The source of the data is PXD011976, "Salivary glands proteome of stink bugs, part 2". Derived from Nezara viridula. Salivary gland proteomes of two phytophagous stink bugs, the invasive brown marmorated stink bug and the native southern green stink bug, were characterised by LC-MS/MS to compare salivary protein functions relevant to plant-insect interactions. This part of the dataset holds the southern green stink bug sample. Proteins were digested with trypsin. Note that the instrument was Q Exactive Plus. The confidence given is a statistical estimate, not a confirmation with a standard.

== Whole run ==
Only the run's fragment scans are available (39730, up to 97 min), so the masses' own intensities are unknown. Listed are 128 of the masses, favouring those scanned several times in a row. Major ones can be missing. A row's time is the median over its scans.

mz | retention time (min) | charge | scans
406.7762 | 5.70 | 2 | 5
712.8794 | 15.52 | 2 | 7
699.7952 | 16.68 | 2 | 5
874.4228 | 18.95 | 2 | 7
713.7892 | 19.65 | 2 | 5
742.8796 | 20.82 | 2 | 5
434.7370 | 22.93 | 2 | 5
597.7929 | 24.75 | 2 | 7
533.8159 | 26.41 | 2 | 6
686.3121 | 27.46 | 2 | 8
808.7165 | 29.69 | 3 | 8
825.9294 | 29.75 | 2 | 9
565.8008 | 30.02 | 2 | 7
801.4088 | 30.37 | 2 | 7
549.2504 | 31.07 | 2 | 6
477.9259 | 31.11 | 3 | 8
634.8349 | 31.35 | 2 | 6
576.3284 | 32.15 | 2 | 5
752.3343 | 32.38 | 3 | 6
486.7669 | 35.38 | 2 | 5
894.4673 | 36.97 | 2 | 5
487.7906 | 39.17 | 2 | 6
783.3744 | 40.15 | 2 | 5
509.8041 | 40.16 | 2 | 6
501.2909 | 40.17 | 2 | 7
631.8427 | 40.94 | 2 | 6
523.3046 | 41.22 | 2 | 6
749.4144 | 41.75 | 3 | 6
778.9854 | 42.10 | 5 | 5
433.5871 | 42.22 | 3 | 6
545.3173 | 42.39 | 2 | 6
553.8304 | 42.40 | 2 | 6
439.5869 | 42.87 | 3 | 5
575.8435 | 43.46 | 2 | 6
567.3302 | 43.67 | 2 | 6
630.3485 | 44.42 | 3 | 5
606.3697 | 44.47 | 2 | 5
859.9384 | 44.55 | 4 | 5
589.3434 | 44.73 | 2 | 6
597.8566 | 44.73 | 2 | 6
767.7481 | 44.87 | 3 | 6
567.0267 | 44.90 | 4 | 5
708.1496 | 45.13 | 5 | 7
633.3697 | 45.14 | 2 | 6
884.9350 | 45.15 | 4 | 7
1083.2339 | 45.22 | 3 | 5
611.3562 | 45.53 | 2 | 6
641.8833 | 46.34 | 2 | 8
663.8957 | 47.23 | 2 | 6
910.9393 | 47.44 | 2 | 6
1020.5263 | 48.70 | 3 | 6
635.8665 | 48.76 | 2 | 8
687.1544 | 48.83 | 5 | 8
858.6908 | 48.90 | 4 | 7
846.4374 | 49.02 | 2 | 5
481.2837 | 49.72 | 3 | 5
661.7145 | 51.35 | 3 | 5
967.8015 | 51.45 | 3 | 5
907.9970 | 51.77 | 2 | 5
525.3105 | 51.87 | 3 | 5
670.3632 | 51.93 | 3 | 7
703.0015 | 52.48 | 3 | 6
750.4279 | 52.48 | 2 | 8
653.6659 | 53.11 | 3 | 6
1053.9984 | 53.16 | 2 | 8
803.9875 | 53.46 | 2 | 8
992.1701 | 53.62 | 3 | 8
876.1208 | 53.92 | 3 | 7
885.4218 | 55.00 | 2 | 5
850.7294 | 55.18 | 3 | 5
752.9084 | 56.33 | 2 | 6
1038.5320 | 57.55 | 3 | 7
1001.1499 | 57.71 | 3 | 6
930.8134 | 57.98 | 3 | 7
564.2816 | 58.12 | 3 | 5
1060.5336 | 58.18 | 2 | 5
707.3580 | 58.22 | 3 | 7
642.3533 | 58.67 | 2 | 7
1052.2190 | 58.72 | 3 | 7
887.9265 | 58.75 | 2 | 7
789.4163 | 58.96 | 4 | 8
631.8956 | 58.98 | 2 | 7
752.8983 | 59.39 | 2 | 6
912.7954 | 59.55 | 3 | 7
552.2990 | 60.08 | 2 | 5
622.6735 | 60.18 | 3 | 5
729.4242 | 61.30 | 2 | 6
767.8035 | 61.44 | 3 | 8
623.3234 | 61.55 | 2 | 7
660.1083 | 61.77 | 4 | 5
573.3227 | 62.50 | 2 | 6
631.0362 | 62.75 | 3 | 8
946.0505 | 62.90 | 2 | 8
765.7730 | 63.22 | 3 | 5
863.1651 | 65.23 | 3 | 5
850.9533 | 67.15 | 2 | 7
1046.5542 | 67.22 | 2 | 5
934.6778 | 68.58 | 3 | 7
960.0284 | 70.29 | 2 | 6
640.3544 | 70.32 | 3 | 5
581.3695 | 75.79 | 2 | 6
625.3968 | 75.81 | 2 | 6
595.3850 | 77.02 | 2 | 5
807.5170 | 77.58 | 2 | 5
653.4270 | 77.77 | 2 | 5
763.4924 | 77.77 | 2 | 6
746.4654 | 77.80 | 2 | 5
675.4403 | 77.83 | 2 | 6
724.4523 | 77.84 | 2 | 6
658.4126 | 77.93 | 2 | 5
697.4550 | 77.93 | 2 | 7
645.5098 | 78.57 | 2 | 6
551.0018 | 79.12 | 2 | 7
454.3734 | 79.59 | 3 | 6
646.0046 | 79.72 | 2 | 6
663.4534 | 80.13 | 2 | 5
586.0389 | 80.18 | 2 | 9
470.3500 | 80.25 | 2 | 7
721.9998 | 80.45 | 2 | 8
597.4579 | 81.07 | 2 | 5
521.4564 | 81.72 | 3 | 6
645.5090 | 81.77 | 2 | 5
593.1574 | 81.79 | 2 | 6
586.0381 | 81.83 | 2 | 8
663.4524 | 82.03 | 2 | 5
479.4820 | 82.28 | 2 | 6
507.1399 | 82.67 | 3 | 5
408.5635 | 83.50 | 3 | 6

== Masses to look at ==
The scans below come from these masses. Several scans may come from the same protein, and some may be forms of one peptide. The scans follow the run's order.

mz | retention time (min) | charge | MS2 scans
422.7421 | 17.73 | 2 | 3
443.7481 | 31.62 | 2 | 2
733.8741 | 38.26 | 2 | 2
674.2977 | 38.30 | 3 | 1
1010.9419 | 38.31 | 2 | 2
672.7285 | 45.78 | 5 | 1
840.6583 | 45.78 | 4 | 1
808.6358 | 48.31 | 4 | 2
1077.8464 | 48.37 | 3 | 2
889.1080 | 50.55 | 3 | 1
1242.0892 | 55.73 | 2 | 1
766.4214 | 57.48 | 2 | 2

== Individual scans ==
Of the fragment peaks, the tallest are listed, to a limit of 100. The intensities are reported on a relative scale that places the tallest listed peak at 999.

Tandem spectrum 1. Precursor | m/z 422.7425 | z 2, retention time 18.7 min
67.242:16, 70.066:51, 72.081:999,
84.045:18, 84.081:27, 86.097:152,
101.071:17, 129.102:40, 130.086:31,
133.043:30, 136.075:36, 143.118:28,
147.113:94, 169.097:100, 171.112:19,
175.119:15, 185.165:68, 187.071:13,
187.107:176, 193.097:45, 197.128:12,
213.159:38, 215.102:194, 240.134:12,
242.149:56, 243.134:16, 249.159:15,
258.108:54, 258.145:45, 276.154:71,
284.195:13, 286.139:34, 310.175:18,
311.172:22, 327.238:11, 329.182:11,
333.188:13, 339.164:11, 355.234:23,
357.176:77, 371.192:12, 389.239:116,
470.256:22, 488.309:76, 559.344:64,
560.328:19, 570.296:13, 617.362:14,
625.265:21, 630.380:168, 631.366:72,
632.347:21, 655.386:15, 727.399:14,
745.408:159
Peak assignments:
  147.113 y1 +K
  276.154 y2 +E
  389.239 y3 +L
  488.309 y4 +V
  559.344 y5 +A
  630.380 y6 +A
  745.408 y7 +D
  215.102 b2 +VD
  286.139 b3 +A
  357.176 b4 +A
  129.102 y1-H2O
  130.086 y1-NH3
  727.399 y7-H2O
  339.164 b4-H2O
  187.107 a2
  258.145 a3
  329.182 a4
  143.118 internal-AV-CO
  171.112 internal-AV
  185.165 internal-VL-CO
  187.071 internal-DA
  213.159 internal-VL
  242.149 internal-AAV
  243.134 internal-LE
  258.108 internal-DAA
  284.195 internal-AVL
  355.234 internal-AAVL
  72.081 V immonium
  84.045 E-H2O immonium
  84.081 K-NH3 immonium
  86.097 L/I immonium
Likeliest peptide: VDAAVLEK [high]

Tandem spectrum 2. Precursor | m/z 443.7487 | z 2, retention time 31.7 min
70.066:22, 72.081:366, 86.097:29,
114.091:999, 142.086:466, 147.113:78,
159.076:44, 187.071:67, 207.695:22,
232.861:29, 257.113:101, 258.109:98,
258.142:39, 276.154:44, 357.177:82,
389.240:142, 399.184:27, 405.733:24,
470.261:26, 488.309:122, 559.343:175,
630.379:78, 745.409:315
Against scan 1, the neutral mass is about 42.01 Da heavier. The peaks in common include that scan's y1, y2, y3, y4, y5, y6 and y7. Moved by the same mass: scan 1's b2 to 257.113, b4 to 399.184.
Peak assignments:
  147.113 y1 +K
  276.154 y2 +E
  389.240 y3 +L
  488.309 y4 +V
  559.343 y5 +A
  630.379 y6 +A
  745.409 y7 +D
  142.086 b1 +[+42.0106]-V
  257.113 b2 +D
  399.184 b4 +AA
  258.142 y2-H2O
  114.091 a1
  159.076 internal-DA-CO
  187.071 internal-DA
  258.109 internal-DAA
  357.177 internal-DAAV
  72.081 V immonium
  86.097 L/I immonium
Likeliest peptide: [+42.0106]-VDAAVLEK [high]

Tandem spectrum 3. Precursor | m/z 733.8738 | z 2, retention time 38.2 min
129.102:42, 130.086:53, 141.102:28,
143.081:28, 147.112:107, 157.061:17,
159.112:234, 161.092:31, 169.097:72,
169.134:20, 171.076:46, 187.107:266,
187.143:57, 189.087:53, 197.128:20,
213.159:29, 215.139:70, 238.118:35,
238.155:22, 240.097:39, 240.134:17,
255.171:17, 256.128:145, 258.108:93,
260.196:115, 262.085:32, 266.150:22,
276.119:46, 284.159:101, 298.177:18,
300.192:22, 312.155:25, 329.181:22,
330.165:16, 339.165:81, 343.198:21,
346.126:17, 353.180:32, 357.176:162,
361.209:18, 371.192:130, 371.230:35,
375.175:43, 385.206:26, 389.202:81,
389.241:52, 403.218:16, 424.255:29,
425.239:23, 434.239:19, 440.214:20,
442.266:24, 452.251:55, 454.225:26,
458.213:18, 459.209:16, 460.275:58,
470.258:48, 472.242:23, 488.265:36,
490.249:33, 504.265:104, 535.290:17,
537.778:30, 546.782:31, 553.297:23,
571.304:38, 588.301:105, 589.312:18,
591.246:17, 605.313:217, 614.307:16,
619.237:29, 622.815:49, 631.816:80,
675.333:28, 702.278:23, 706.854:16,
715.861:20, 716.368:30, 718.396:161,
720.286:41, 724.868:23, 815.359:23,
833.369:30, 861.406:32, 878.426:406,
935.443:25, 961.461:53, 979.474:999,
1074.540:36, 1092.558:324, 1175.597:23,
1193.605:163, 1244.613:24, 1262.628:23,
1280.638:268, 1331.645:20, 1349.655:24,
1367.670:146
Peak assignments:
  147.112 y1 +K
  260.196 y2 +L
  389.241 y3 +E
  504.265 y4 +D
  605.313 y5 +T
  718.396 y6 +L
  878.426 y7 +C[+57.0215]
  979.474 y8 +T
  1092.558 y9 +L
  546.782 y9 2+
  1193.605 y10 +T
  1280.638 y11 +S
  1367.670 y12 +S
  187.107 b2 +VS
  488.265 b5 +STL
  589.312 b6 +T
  129.102 y1-H2O
  130.086 y1-NH3
  371.230 y3-H2O
  861.406 y7-NH3
  961.461 y8-H2O
  1074.540 y9-H2O
  537.778 y9-H2O 2+
  1175.597 y10-H2O
  588.301 y10-H2O 2+
  1262.628 y11-H2O
  631.816 y11-H2O 2+
  1349.655 y12-H2O
  675.333 y12-H2O 2+
  169.097 b2-H2O
  256.128 b3-H2O
  357.176 b4-H2O
  470.258 b5-H2O
  571.304 b6-H2O
  159.112 a2
  460.275 a5
  724.868 parent-H2O 2+
  161.092 internal-ST-CO
  171.076 internal-ST-H2O
  187.143 internal-TL-CO
  189.087 internal-ST
  197.128 internal-TL-H2O
  215.139 internal-TL
  258.108 internal-SST-H2O
  262.085 internal-TC[+57.0215]
  276.119 internal-SST
  312.155 internal-LTD-H2O
  330.165 internal-LTD
  346.126 internal-TDE
  389.202 internal-SSTL
  403.218 internal-STLT
  459.209 internal-LTDE
Likeliest peptide: VSSTLTC[+57.0215]LTDELK [high]

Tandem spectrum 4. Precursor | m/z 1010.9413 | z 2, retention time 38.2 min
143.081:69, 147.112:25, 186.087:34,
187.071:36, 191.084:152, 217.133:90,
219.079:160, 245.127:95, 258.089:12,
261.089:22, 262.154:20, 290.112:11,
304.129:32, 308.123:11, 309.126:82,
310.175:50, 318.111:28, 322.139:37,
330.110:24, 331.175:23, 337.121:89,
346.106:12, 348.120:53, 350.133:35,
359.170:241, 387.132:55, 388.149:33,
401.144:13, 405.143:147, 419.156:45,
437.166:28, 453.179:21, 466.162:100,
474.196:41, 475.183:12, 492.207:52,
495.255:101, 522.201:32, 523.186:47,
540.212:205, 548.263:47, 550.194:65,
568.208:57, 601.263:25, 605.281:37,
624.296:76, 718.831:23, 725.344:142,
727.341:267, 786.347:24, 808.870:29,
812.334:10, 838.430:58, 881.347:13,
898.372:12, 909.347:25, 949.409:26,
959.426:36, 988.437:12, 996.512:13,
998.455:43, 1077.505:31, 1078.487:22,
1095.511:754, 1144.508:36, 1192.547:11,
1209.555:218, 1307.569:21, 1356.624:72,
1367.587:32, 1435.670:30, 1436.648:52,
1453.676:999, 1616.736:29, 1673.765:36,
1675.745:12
Peak assignments:
  147.112 y1 +K
  310.175 y2 +Y
  495.255 y4 +GQ
  624.296 y5 +E
  725.344 y6 +T
  838.430 y7 +L
  998.455 y8 +C[+57.0215]
  1095.511 y9 +P
  548.263 y9 2+
  1209.555 y10 +N
  605.281 y10 2+
  1356.624 y11 +F
  1453.676 y12 +P
  727.341 y12 2+
  1616.736 y13 +Y
  808.870 y13 2+
  1673.765 y14 +G
  219.079 b2 +SM
  348.120 b3 +E
  405.143 b4 +G
  568.208 b5 +Y
  812.334 b7 +PF
  1077.505 y9-H2O
  1078.487 y9-NH3
  1435.670 y12-H2O
  1436.648 y12-NH3
  718.831 y12-NH3 2+
  330.110 b3-H2O
  387.132 b4-H2O
  550.194 b5-H2O
  909.347 b8-NH3
  191.084 a2
  540.212 a5
  186.087 internal-GQ
  187.071 internal-EG
  217.133 internal-PF-CO
  245.127 internal-PF
  258.089 internal-PC[+57.0215]
  261.089 internal-ME
  318.111 internal-MEG
  350.133 internal-EGY
  359.170 internal-PFN
  601.263 internal-PC[+57.0215]LTE
Likeliest peptide: SMEGYPFNPC[+57.0215]LTEGQYK [high]

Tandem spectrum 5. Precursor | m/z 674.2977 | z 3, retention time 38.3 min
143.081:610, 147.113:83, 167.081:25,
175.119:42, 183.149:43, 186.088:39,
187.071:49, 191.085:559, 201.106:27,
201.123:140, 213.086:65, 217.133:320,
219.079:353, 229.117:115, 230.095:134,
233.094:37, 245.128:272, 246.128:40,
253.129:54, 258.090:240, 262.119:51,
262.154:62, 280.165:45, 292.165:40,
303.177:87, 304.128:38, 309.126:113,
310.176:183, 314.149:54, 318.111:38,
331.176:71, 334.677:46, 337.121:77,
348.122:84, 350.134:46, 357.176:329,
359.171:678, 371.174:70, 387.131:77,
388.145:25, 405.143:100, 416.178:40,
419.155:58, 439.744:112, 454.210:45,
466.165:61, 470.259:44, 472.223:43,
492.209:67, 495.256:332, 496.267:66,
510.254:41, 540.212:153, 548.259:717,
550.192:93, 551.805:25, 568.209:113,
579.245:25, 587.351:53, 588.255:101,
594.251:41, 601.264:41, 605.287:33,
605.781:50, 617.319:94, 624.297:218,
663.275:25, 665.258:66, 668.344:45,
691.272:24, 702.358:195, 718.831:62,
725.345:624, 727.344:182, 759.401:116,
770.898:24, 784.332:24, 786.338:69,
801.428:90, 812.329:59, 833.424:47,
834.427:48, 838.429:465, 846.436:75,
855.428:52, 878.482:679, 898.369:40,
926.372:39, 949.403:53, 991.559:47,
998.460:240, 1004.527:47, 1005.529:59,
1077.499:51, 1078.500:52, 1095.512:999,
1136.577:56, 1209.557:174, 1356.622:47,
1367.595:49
The same neutral mass as scan 4, in a different charge state and at about the same time. Recurring here: that scan's y7, y8, y9, y9 2+, y10, y10 2+, y11 and y12 2+.
Peak assignments:
  147.113 y1 +K
  310.176 y2 +Y
  495.256 y4 +GQ
  624.297 y5 +E
  725.345 y6 +T
  838.429 y7 +L
  998.460 y8 +C[+57.0215]
  1095.512 y9 +P
  548.259 y9 2+
  1209.557 y10 +N
  605.287 y10 2+
  1356.622 y11 +F
  727.344 y12 2+ +P
  219.079 b2 +SM
  348.122 b3 +E
  405.143 b4 +G
  568.209 b5 +Y
  665.258 b6 +P
  812.329 b7 +F
  926.372 b8 +N
  292.165 y2-H2O
  1077.499 y9-H2O
  718.831 y12-NH3 2+
  387.131 b4-H2O
  550.192 b5-H2O
  191.085 a2
  540.212 a5
  784.332 a7
  898.369 a8
  186.088 internal-GQ
  187.071 internal-EG
  217.133 internal-PF-CO
  230.095 internal-PC[+57.0215]-CO
  245.128 internal-PF
  258.090 internal-PC[+57.0215]
  262.119 internal-FN
  318.111 internal-MEG
  350.134 internal-EGY
  359.171 internal-PFN
  371.174 internal-PC[+57.0215]L
  416.178 internal-TEGQ
  472.223 internal-PC[+57.0215]LT
  601.264 internal-PC[+57.0215]LTE
  1078.500 y9-H2O M+1
Likeliest peptide: SMEGYPFNPC[+57.0215]LTEGQYK [high]

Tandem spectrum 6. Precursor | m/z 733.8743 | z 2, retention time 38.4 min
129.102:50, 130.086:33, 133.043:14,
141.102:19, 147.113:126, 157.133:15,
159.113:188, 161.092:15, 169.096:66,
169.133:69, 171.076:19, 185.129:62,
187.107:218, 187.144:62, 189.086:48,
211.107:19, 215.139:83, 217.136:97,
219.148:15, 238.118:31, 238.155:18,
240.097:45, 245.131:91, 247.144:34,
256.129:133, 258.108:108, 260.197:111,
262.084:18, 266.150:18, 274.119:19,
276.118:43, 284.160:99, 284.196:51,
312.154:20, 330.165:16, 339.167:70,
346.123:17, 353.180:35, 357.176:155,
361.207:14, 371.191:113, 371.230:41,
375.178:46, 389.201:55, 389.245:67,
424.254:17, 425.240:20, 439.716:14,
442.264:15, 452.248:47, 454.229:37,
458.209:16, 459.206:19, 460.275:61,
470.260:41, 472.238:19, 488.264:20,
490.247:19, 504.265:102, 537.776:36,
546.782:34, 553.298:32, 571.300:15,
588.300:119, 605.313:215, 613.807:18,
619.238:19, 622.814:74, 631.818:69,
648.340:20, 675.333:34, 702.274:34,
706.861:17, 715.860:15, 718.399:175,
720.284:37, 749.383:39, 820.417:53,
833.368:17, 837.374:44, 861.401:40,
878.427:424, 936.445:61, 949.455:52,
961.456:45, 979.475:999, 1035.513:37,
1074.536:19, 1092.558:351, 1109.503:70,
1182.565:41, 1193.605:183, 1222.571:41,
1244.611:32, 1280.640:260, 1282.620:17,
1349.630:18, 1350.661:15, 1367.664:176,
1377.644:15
The same precursor as scan 3 and at about the same time. The peaks in common include that scan's y6, y7, y8, y9, y9 2+, y10, y11 and y12.
Peak assignments:
  147.113 y1 +K
  260.197 y2 +L
  504.265 y4 +DE
  605.313 y5 +T
  718.399 y6 +L
  878.427 y7 +C[+57.0215]
  439.716 y7 2+
  979.475 y8 +T
  1092.558 y9 +L
  546.782 y9 2+
  1193.605 y10 +T
  1280.640 y11 +S
  1367.664 y12 +S
  187.107 b2 +VS
  129.102 y1-H2O
  130.086 y1-NH3
  371.230 y3-H2O
  861.401 y7-NH3
  961.456 y8-H2O
  537.776 y9-H2O 2+
  588.300 y10-H2O 2+
  631.818 y11-H2O 2+
  675.333 y12-H2O 2+
  169.096 b2-H2O
  256.129 b3-H2O
  357.176 b4-H2O
  470.260 b5-H2O
  159.113 a2
  161.092 internal-ST-CO
  171.076 internal-ST-H2O
  187.144 internal-TL-CO
  189.086 internal-ST
  215.139 internal-TL
  258.108 internal-SST-H2O
  262.084 internal-TC[+57.0215]
  274.119 internal-C[+57.0215]L
  276.118 internal-SST
  312.154 internal-LTD-H2O
  330.165 internal-LTD
  346.123 internal-TDE
  389.201 internal-SSTL
  459.206 internal-LTDE
  133.043 C(cam) immonium
Likeliest peptide: VSSTLTC[+57.0215]LTDELK [high]

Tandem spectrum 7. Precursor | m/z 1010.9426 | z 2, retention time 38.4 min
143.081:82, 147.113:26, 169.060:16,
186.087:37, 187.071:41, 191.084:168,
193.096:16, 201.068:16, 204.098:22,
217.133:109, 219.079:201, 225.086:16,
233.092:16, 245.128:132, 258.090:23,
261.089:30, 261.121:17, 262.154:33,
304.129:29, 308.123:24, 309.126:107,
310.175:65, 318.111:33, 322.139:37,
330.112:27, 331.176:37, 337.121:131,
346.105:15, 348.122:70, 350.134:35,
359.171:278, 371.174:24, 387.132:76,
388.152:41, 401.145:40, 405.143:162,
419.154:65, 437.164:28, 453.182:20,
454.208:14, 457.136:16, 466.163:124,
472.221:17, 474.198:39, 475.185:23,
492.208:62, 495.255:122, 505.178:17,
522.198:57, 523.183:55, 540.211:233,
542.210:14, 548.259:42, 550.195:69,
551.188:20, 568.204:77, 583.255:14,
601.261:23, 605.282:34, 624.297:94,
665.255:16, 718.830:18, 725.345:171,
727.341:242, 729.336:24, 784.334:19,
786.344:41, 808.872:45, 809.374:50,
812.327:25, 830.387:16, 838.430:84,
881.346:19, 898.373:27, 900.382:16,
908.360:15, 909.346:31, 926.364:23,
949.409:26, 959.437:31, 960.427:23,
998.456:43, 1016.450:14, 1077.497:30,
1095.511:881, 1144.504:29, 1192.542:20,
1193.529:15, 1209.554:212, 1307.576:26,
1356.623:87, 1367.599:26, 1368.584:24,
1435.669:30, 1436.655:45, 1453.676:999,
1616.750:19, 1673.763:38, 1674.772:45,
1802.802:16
Same neutral mass as scan 5, at another charge and at about the same time. Shared peaks include scan 5's y7, y8, y9, y9 2+, y10, y10 2+, y11 and y12 2+.
Peak assignments:
  147.113 y1 +K
  310.175 y2 +Y
  495.255 y4 +GQ
  624.297 y5 +E
  725.345 y6 +T
  838.430 y7 +L
  998.456 y8 +C[+57.0215]
  1095.511 y9 +P
  548.259 y9 2+
  1209.554 y10 +N
  605.282 y10 2+
  1356.623 y11 +F
  1453.676 y12 +P
  727.341 y12 2+
  1616.750 y13 +Y
  808.872 y13 2+
  1673.763 y14 +G
  1802.802 y15 +E
  219.079 b2 +SM
  348.122 b3 +E
  405.143 b4 +G
  568.204 b5 +Y
  665.255 b6 +P
  812.327 b7 +F
  926.364 b8 +N
  1077.497 y9-H2O
  1435.669 y12-H2O
  1436.655 y12-NH3
  718.830 y12-NH3 2+
  201.068 b2-H2O
  330.112 b3-H2O
  387.132 b4-H2O
  550.195 b5-H2O
  908.360 b8-H2O
  909.346 b8-NH3
  191.084 a2
  540.211 a5
  784.334 a7
  898.373 a8
  169.060 internal-EG-H2O
  186.087 internal-GQ
  187.071 internal-EG
  217.133 internal-PF-CO
  245.128 internal-PF
  258.090 internal-PC[+57.0215]
  261.089 internal-ME
  261.121 internal-YP
  318.111 internal-MEG
  350.134 internal-EGY
  359.171 internal-PFN
  371.174 internal-PC[+57.0215]L
  472.221 internal-PC[+57.0215]LT
  601.261 internal-PC[+57.0215]LTE
  729.336 internal-PFNPC[+57.0215]L
  809.374 y13 2+ M+1
  1674.772 y14 M+1
Likeliest peptide: SMEGYPFNPC[+57.0215]LTEGQYK [high]

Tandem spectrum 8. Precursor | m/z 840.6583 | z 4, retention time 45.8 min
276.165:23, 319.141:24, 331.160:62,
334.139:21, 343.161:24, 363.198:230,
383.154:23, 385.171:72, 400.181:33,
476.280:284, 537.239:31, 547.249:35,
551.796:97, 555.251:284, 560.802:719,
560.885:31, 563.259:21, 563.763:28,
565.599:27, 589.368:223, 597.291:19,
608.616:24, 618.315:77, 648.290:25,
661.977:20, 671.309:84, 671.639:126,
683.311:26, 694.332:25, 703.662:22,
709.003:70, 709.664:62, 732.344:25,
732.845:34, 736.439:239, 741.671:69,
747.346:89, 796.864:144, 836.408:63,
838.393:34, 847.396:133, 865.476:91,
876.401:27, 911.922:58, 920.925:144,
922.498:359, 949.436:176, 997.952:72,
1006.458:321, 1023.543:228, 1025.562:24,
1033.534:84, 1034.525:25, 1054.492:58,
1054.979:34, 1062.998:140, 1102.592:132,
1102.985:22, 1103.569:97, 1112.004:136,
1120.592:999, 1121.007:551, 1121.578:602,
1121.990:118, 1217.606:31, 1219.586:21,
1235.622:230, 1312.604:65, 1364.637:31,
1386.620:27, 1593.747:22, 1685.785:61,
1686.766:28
Peak assignments:
  276.165 y2 +TR
  363.198 y3 +S
  476.280 y4 +I
  589.368 y5 +I
  736.439 y6 +F
  865.476 y7 +E
  922.498 y8 +G
  1023.543 y9 +T
  1120.592 y10 +P
  560.802 y10 2+
  1235.622 y11 +D
  618.315 y11 2+
  331.160 b3 +KSD
  555.251 b5 +SH
  732.344 b13 2+
  796.864 b14 2+ +E
  847.396 b15 2+ +T
  920.925 b16 2+ +F
  949.436 b17 2+ +G
  1006.458 b18 2+ +N
  671.309 b18 3+
  1062.998 b19 2+ +L
  709.003 b19 3+
  747.346 b20 3+ +D
  1312.604 b24 2+
  1102.592 y10-H2O
  1103.569 y10-NH3
  551.796 y10-H2O 2+
  1217.606 y11-H2O
  400.181 b4-H2O
  537.239 b5-H2O
  838.393 b15-H2O 2+
  911.922 b16-H2O 2+
  997.952 b18-NH3 2+
  1054.492 b19-NH3 2+
  1112.004 b20-NH3 2+
  836.408 parent-NH3 4+
  319.141 internal-FGN
  334.139 internal-GEF
  343.161 internal-NLD
  385.171 internal-PTGE
  671.639 b18 3+ M+1
  732.845 b13 2+ M+1
Likeliest peptide: KSDSHPPKEWGDVETFGNLDPTGEFIISTR [high]

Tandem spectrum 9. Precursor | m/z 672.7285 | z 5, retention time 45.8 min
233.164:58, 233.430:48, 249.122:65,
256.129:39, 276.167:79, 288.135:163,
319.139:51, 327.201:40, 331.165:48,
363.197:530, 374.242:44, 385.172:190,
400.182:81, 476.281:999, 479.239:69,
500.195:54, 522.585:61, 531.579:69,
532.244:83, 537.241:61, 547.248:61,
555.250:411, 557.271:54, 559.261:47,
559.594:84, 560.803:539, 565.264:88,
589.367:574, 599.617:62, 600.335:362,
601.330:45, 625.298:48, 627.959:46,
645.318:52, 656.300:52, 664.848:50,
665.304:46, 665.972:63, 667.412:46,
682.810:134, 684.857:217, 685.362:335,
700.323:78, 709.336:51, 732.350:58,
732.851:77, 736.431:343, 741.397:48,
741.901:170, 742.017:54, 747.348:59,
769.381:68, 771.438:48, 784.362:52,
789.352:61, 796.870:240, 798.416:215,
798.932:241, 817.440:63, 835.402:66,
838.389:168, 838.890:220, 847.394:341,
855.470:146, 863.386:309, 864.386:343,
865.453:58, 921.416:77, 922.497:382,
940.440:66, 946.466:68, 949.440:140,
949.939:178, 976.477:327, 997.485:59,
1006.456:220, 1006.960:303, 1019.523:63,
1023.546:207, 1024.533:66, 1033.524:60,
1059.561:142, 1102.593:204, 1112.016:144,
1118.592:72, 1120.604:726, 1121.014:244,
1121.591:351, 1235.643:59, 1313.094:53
Same neutral mass as scan 8, at another charge and at about the same time. Shared peaks include scan 8's y4, y5, y6, y8, y9, y10, y10 2+ and y11.
Peak assignments:
  276.167 y2 +TR
  363.197 y3 +S
  476.281 y4 +I
  589.367 y5 +I
  736.431 y6 +F
  922.497 y8 +GE
  1023.546 y9 +T
  1120.604 y10 +P
  560.803 y10 2+
  1235.643 y11 +D
  331.165 b3 +KSD
  555.250 b5 +SH
  625.298 b11 2+
  682.810 b12 2+ +D
  732.350 b13 2+ +V
  796.870 b14 2+ +E
  531.579 b14 3+
  847.394 b15 2+ +T
  565.264 b15 3+
  949.440 b17 2+ +FG
  1006.456 b18 2+ +N
  747.348 b20 3+ +LD
  1102.593 y10-H2O
  400.182 b4-H2O
  537.241 b5-H2O
  838.389 b15-H2O 2+
  838.890 b15-NH3 2+
  940.440 b17-H2O 2+
  1112.016 b20-NH3 2+
  249.122 internal-TF
  256.129 internal-PTG
  319.139 internal-FGN
  374.242 internal-FII
  385.172 internal-PTGE
  732.851 b13 2+ M+1
  949.939 b17 2+ M+1
  1006.960 b18 2+ M+1
Likeliest peptide: KSDSHPPKEWGDVETFGNLDPTGEFIISTR [high]

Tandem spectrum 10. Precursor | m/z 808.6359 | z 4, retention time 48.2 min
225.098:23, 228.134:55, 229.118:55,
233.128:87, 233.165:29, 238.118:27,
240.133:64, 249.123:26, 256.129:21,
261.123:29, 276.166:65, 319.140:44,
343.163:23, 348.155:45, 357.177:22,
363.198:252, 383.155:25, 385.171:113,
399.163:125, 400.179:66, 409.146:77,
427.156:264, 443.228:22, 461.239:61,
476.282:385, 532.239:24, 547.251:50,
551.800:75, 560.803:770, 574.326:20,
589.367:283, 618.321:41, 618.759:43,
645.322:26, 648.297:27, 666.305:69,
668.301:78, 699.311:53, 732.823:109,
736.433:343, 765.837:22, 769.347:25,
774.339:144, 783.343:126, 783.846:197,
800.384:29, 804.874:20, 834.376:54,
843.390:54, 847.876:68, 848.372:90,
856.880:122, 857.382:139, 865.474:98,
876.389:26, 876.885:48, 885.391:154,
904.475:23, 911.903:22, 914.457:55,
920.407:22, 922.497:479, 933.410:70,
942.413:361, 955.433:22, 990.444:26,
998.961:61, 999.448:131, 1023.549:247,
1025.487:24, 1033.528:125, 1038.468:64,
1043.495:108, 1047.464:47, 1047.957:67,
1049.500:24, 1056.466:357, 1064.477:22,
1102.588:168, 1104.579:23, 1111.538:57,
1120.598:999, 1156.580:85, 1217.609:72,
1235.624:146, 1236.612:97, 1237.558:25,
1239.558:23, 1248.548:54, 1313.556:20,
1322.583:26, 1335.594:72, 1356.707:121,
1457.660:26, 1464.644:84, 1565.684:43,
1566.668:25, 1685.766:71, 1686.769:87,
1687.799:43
Against scan 8, the neutral mass is about 128.09 Da lighter. Shared peaks include that scan's y6, y7, y8, y9, y10, y10 2+, y11 and y11 2+. Moved by the same mass, divided by the ion's charge: scan 8's b5 to 427.156 (b4 here), b13 2+ to 668.301 (b12 2+ here), b14 2+ to 732.823 (b13 2+ here), b15 2+ to 783.343 (b14 2+ here), b16 2+ to 856.880 (b15 2+ here).
Peak assignments:
  276.166 y2 +TR
  363.198 y3 +S
  476.282 y4 +I
  589.367 y5 +I
  736.433 y6 +F
  865.474 y7 +E
  922.497 y8 +G
  1023.549 y9 +T
  1120.598 y10 +P
  560.803 y10 2+
  1235.624 y11 +D
  618.321 y11 2+
  427.156 b4
  1064.477 b9
  1335.594 b12 +GDV
  668.301 b12 2+
  1464.644 b13 +E
  732.823 b13 2+
  1565.684 b14 +T
  783.343 b14 2+
  856.880 b15 2+ +F
  885.391 b16 2+ +G
  942.413 b17 2+ +N
  998.961 b18 2+ +L
  666.305 b18 3+
  1056.466 b19 2+ +D
  1248.548 b23 2+
  1102.588 y10-H2O
  551.800 y10-H2O 2+
  1217.609 y11-H2O
  409.146 b4-H2O
  774.339 b14-H2O 2+
  847.876 b15-H2O 2+
  848.372 b15-NH3 2+
  876.389 b16-H2O 2+
  876.885 b16-NH3 2+
  933.410 b17-H2O 2+
  990.444 b18-NH3 2+
  1047.957 b19-NH3 2+
  399.163 a4
  225.098 internal-SH
  228.134 internal-NL
  229.118 internal-VE
  238.118 internal-PTG-H2O
  249.123 internal-TF
  256.129 internal-PTG
  319.140 internal-FGN
  343.163 internal-NLD
  385.171 internal-PTGE
  400.179 internal-GNLD
  532.239 internal-PTGEF
  645.322 internal-PTGEFI
  783.846 b14 2+ M+1
  857.382 b15 2+ M+1
Likeliest peptide: SDSHPPKEWGDVETFGNLDPTGEFIISTR [high]

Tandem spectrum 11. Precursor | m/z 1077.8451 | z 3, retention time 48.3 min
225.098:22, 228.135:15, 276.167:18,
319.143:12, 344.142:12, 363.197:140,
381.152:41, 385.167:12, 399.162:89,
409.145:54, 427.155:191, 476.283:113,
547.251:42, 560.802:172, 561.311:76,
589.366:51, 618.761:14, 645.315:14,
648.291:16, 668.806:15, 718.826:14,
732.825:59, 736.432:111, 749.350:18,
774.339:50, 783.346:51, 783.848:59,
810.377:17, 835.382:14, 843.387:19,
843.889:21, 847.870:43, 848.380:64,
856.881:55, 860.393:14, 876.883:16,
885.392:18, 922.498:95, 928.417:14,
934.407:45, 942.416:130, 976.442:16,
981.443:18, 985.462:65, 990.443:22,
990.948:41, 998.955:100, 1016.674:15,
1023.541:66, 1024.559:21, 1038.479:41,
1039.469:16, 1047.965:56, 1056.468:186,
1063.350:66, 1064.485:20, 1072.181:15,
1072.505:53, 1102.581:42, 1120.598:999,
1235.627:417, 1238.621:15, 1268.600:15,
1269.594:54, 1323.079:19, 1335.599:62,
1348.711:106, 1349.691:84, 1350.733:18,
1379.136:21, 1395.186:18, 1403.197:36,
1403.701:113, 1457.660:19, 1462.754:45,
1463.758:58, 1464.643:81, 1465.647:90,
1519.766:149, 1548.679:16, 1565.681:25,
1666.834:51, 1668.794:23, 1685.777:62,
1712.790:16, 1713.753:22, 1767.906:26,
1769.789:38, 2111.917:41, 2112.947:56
The same neutral mass as scan 10, in a different charge state and at about the same time. Recurring here: that scan's y4, y5, y6, y8, y9, y10, y10 2+ and y11.
Peak assignments:
  276.167 y2 +TR
  363.197 y3 +S
  476.283 y4 +I
  589.366 y5 +I
  736.432 y6 +F
  922.498 y8 +GE
  1023.541 y9 +T
  1120.598 y10 +P
  560.802 y10 2+
  1235.627 y11 +D
  1348.711 y12 +L
  1462.754 y13 +N
  1519.766 y14 +G
  1666.834 y15 +F
  1767.906 y16 +T
  1403.197 y25 2+
  427.155 b4
  749.350 b7 +PPK
  1064.485 b9 +EW
  618.761 b11 2+ +GD
  1335.599 b12 +V
  1464.643 b13 +E
  732.825 b13 2+
  1565.681 b14 +T
  783.346 b14 2+
  856.881 b15 2+ +F
  1769.789 b16 +G
  885.392 b16 2+
  942.416 b17 2+ +N
  998.955 b18 2+ +L
  2111.917 b19 +D
  1056.468 b19 2+
  1102.581 y10-H2O
  409.145 b4-H2O
  860.393 b8-H2O
  1548.679 b14-NH3
  774.339 b14-H2O 2+
  847.870 b15-H2O 2+
  848.380 b15-NH3 2+
  876.883 b16-NH3 2+
  990.443 b18-NH3 2+
  1047.965 b19-NH3 2+
  399.162 a4
  1072.181 parent-NH3 3+
  225.098 internal-SH
  228.135 internal-NL
  344.142 internal-DVE
  783.848 b14 2+ M+1
  990.948 b18-NH3 2+ M+1
  1403.701 y25 2+ M+1
  1463.758 y13 M+1
  1465.647 b13 M+1
Likeliest peptide: SDSHPPKEWGDVETFGNLDPTGEFIISTR [high]

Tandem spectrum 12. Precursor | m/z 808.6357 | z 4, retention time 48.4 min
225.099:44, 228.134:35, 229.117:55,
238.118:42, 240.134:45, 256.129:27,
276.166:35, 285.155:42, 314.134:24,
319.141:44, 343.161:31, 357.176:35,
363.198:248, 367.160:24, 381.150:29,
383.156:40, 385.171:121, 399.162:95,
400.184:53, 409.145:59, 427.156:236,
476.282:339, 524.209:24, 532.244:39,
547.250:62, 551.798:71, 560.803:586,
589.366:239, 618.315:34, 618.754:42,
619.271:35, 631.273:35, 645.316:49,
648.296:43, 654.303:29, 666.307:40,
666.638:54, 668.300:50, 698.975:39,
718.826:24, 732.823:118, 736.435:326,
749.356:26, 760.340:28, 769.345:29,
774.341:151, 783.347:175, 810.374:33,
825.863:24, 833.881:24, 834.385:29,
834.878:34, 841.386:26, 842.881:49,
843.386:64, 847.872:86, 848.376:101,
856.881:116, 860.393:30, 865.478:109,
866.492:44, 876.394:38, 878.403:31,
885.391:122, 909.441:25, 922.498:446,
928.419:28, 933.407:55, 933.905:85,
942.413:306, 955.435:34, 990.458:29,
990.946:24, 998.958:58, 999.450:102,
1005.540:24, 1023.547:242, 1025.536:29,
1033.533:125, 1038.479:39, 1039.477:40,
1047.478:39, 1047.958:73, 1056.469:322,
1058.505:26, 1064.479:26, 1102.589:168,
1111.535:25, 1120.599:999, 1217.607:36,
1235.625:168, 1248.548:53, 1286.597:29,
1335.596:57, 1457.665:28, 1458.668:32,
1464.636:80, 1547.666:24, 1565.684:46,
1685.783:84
The same neutral mass as scan 11, in a different charge state and at about the same time. The peaks in common include that scan's y4, y5, y6, y8, y9, y10, y10 2+ and y11.
Peak assignments:
  276.166 y2 +TR
  363.198 y3 +S
  476.282 y4 +I
  589.366 y5 +I
  736.435 y6 +F
  865.478 y7 +E
  922.498 y8 +G
  1023.547 y9 +T
  1120.599 y10 +P
  560.803 y10 2+
  1235.625 y11 +D
  618.315 y11 2+
  427.156 b4
  524.209 b5 +P
  749.356 b7 +PK
  878.403 b8 +E
  1064.479 b9 +W
  1335.596 b12 +GDV
  668.300 b12 2+
  1464.636 b13 +E
  732.823 b13 2+
  1565.684 b14 +T
  783.347 b14 2+
  856.881 b15 2+ +F
  885.391 b16 2+ +G
  942.413 b17 2+ +N
  998.958 b18 2+ +L
  666.307 b18 3+
  1056.469 b19 2+ +D
  1248.548 b23 2+
  1005.540 y9-H2O
  1102.589 y10-H2O
  551.798 y10-H2O 2+
  1217.607 y11-H2O
  409.145 b4-H2O
  860.393 b8-H2O
  1547.666 b14-H2O
  774.341 b14-H2O 2+
  847.872 b15-H2O 2+
  876.394 b16-H2O 2+
  933.407 b17-H2O 2+
  933.905 b17-NH3 2+
  1047.958 b19-NH3 2+
  399.162 a4
  225.099 internal-SH
  228.134 internal-NL
  229.117 internal-VE
  238.118 internal-PTG-H2O
  256.129 internal-PTG
  285.155 internal-GNL
  314.134 internal-DPT
  319.141 internal-FGN
  343.161 internal-NLD
  385.171 internal-PTGE
  400.184 internal-GNLD
  666.638 b18 3+ M+1
  848.376 b15-H2O 2+ M+1
Likeliest peptide: SDSHPPKEWGDVETFGNLDPTGEFIISTR [high]

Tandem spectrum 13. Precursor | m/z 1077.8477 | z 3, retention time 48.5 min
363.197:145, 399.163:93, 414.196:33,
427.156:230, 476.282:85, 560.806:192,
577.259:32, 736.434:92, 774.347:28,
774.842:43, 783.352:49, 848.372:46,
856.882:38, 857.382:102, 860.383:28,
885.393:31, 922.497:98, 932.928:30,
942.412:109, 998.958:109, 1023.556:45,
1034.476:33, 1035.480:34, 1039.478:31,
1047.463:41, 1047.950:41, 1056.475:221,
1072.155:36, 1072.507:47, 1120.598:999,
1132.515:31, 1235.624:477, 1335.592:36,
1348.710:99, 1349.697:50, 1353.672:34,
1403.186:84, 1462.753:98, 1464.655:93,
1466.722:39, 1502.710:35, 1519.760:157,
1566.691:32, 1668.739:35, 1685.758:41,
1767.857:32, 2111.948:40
The same neutral mass as scan 10, in a different charge state and at about the same time. The peaks in common include that scan's y3, y4, y6, y8, y9, y10, y10 2+ and y11.
Peak assignments:
  363.197 y3 +STR
  476.282 y4 +I
  736.434 y6 +FI
  922.497 y8 +GE
  1023.556 y9 +T
  1120.598 y10 +P
  560.806 y10 2+
  1235.624 y11 +D
  1348.710 y12 +L
  1462.753 y13 +N
  1519.760 y14 +G
  1403.186 y25 2+
  427.156 b4
  1335.592 b12
  1464.655 b13 +E
  783.352 b14 2+ +T
  856.882 b15 2+ +F
  885.393 b16 2+ +G
  942.412 b17 2+ +N
  998.958 b18 2+ +L
  2111.948 b19 +D
  1056.475 b19 2+
  860.383 b8-H2O
  1047.463 b9-NH3
  774.347 b14-H2O 2+
  774.842 b14-NH3 2+
  848.372 b15-NH3 2+
  1047.950 b19-NH3 2+
  399.163 a4
  1072.155 parent-NH3 3+
Likeliest peptide: SDSHPPKEWGDVETFGNLDPTGEFIISTR [high]

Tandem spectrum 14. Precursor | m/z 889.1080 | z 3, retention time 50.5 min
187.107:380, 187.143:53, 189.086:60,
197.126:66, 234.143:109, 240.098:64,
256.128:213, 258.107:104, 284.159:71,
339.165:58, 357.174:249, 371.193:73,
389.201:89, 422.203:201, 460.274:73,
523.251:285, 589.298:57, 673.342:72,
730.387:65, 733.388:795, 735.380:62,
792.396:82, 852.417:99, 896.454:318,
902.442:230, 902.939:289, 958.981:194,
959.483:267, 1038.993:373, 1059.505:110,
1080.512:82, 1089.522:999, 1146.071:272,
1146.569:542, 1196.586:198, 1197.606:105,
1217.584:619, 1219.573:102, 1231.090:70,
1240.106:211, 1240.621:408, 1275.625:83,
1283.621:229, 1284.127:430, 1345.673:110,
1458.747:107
Against scan 6, this peptide measures about 1198.57 Da heavier. Recurring here: scan 6's b2. Moved by the same mass, divided by the ion's charge: that scan's y1 to 1345.673 (y12 here), y2 to 1458.747 (y13 here), y7 2+ to 1038.993 (y18 2+ here), y9 2+ to 1146.071 (y20 2+ here).
Peak assignments:
  234.143 y2 +SK
  422.203 y4 +GM
  523.251 y5 +T
  733.388 y7 +PL
  896.454 y8 +Y
  1059.505 y9 +Y
  1217.584 y11 +GT
  1345.673 y12 +K
  673.342 y12 2+
  1458.747 y13 +L
  902.442 y16 2+ +TDE
  958.981 y17 2+ +L
  1038.993 y18 2+ +C[+57.0215]
  1089.522 y19 2+ +T
  1146.071 y20 2+ +L
  1196.586 y21 2+ +T
  1240.106 y22 2+ +S
  1283.621 y23 2+ +S
  187.107 b2 +VS
  1080.512 y19-H2O 2+
  1231.090 y22-H2O 2+
  256.128 b3-H2O
  357.174 b4-H2O
  189.086 internal-ST
  389.201 internal-SSTL
  902.939 y16 2+ M+1
  959.483 y17 2+ M+1
  1146.569 y20 2+ M+1
  1284.127 y23 2+ M+1
Likeliest peptide: VSSTLTC[+57.0215]LTDELKGTYYPLTGMSK [high]

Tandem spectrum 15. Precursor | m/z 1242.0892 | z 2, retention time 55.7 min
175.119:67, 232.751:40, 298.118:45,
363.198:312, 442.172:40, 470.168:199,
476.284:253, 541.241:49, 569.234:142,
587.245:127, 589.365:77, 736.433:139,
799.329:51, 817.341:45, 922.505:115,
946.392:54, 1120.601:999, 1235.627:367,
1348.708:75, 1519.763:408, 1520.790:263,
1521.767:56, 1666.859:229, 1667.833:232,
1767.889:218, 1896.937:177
Compared with scan 11, this peptide measures about 748.35 Da lighter. The peaks in common include that scan's y6, y8, y10, y11, y12, y14, y15 and y16. Moved by the same mass: scan 11's b12 to 587.245 (b5 here), b14 to 817.341 (b7 here).
Peak assignments:
  175.119 y1 +R
  363.198 y3 +ST
  476.284 y4 +I
  589.365 y5 +I
  736.433 y6 +F
  922.505 y8 +GE
  1120.601 y10 +PT
  1235.627 y11 +D
  1348.708 y12 +L
  1519.763 y14 +GN
  1666.859 y15 +F
  1767.889 y16 +T
  1896.937 y17 +E
  587.245 b5
  817.341 b7 +ET
  298.118 b2-H2O
  470.168 b4-H2O
  569.234 b5-H2O
  799.329 b7-H2O
  946.392 b8-H2O
Likeliest peptide: EWGDVETFGNLDPTGEFIISTR [high]

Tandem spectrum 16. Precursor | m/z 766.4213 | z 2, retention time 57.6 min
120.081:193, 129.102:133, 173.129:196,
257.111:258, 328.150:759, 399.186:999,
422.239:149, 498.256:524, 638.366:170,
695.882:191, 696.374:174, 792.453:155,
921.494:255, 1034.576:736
Against scan 2, the neutral mass is about 645.35 Da heavier. Shared peaks include that scan's b2 and b4. Moved by the same mass: scan 2's y1 to 792.453 (y7 here), y2 to 921.494 (y8 here), y3 to 1034.576 (y9 here).
Peak assignments:
  422.239 y4
  792.453 y7 +KLE
  921.494 y8 +E
  1034.576 y9 +L
  638.366 y12 2+ +AAV
  695.882 y13 2+ +D
  257.111 b2 +[+42.0106]-VD
  328.150 b3 +A
  399.186 b4 +A
  498.256 b5 +V
  129.102 y1-H2O
  120.081 F immonium
Likeliest peptide: [+42.0106]-VDAAVLEKLEAGFK [high]

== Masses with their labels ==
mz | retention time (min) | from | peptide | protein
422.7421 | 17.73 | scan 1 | VDAAVLEK | arginine kinase (A0A9P0HFA5)
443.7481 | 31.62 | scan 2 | [+42.0106]-VDAAVLEK | arginine kinase (A0A9P0HFA5)
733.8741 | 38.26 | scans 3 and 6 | VSSTLTC[+57.0215]LTDELK | arginine kinase (A0A9P0HFA5)
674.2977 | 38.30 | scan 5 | SMEGYPFNPC[+57.0215]LTEGQYK | arginine kinase (A0A9P0HFA5)
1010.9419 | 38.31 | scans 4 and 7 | SMEGYPFNPC[+57.0215]LTEGQYK | arginine kinase (A0A9P0HFA5)
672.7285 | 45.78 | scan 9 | KSDSHPPKEWGDVETFGNLDPTGEFIISTR | arginine kinase (A0A9P0HFA5)
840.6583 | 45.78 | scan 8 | KSDSHPPKEWGDVETFGNLDPTGEFIISTR | arginine kinase (A0A9P0HFA5)
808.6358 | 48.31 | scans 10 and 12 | SDSHPPKEWGDVETFGNLDPTGEFIISTR | arginine kinase (A0A9P0HFA5)
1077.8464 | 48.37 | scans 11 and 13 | SDSHPPKEWGDVETFGNLDPTGEFIISTR | arginine kinase (A0A9P0HFA5)
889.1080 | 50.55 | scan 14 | VSSTLTC[+57.0215]LTDELKGTYYPLTGMSK | arginine kinase (A0A9P0HFA5)
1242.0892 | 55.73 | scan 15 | EWGDVETFGNLDPTGEFIISTR | arginine kinase (A0A9P0HFA5)
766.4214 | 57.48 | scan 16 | [+42.0106]-VDAAVLEKLEAGFK | arginine kinase (A0A9P0HFA5)

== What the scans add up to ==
- Scans 1, 2, 3, 4, 5, 6, 7, 8, 9, 10, 11, 12, 13, 14, 15 and 16: 8 peptides of arginine kinase (NEZAVI_LOCUS9930, A0A9P0HFA5). These scans cover residues 2-15, 95-124, 130-146 and 152-175 of its 356 residues.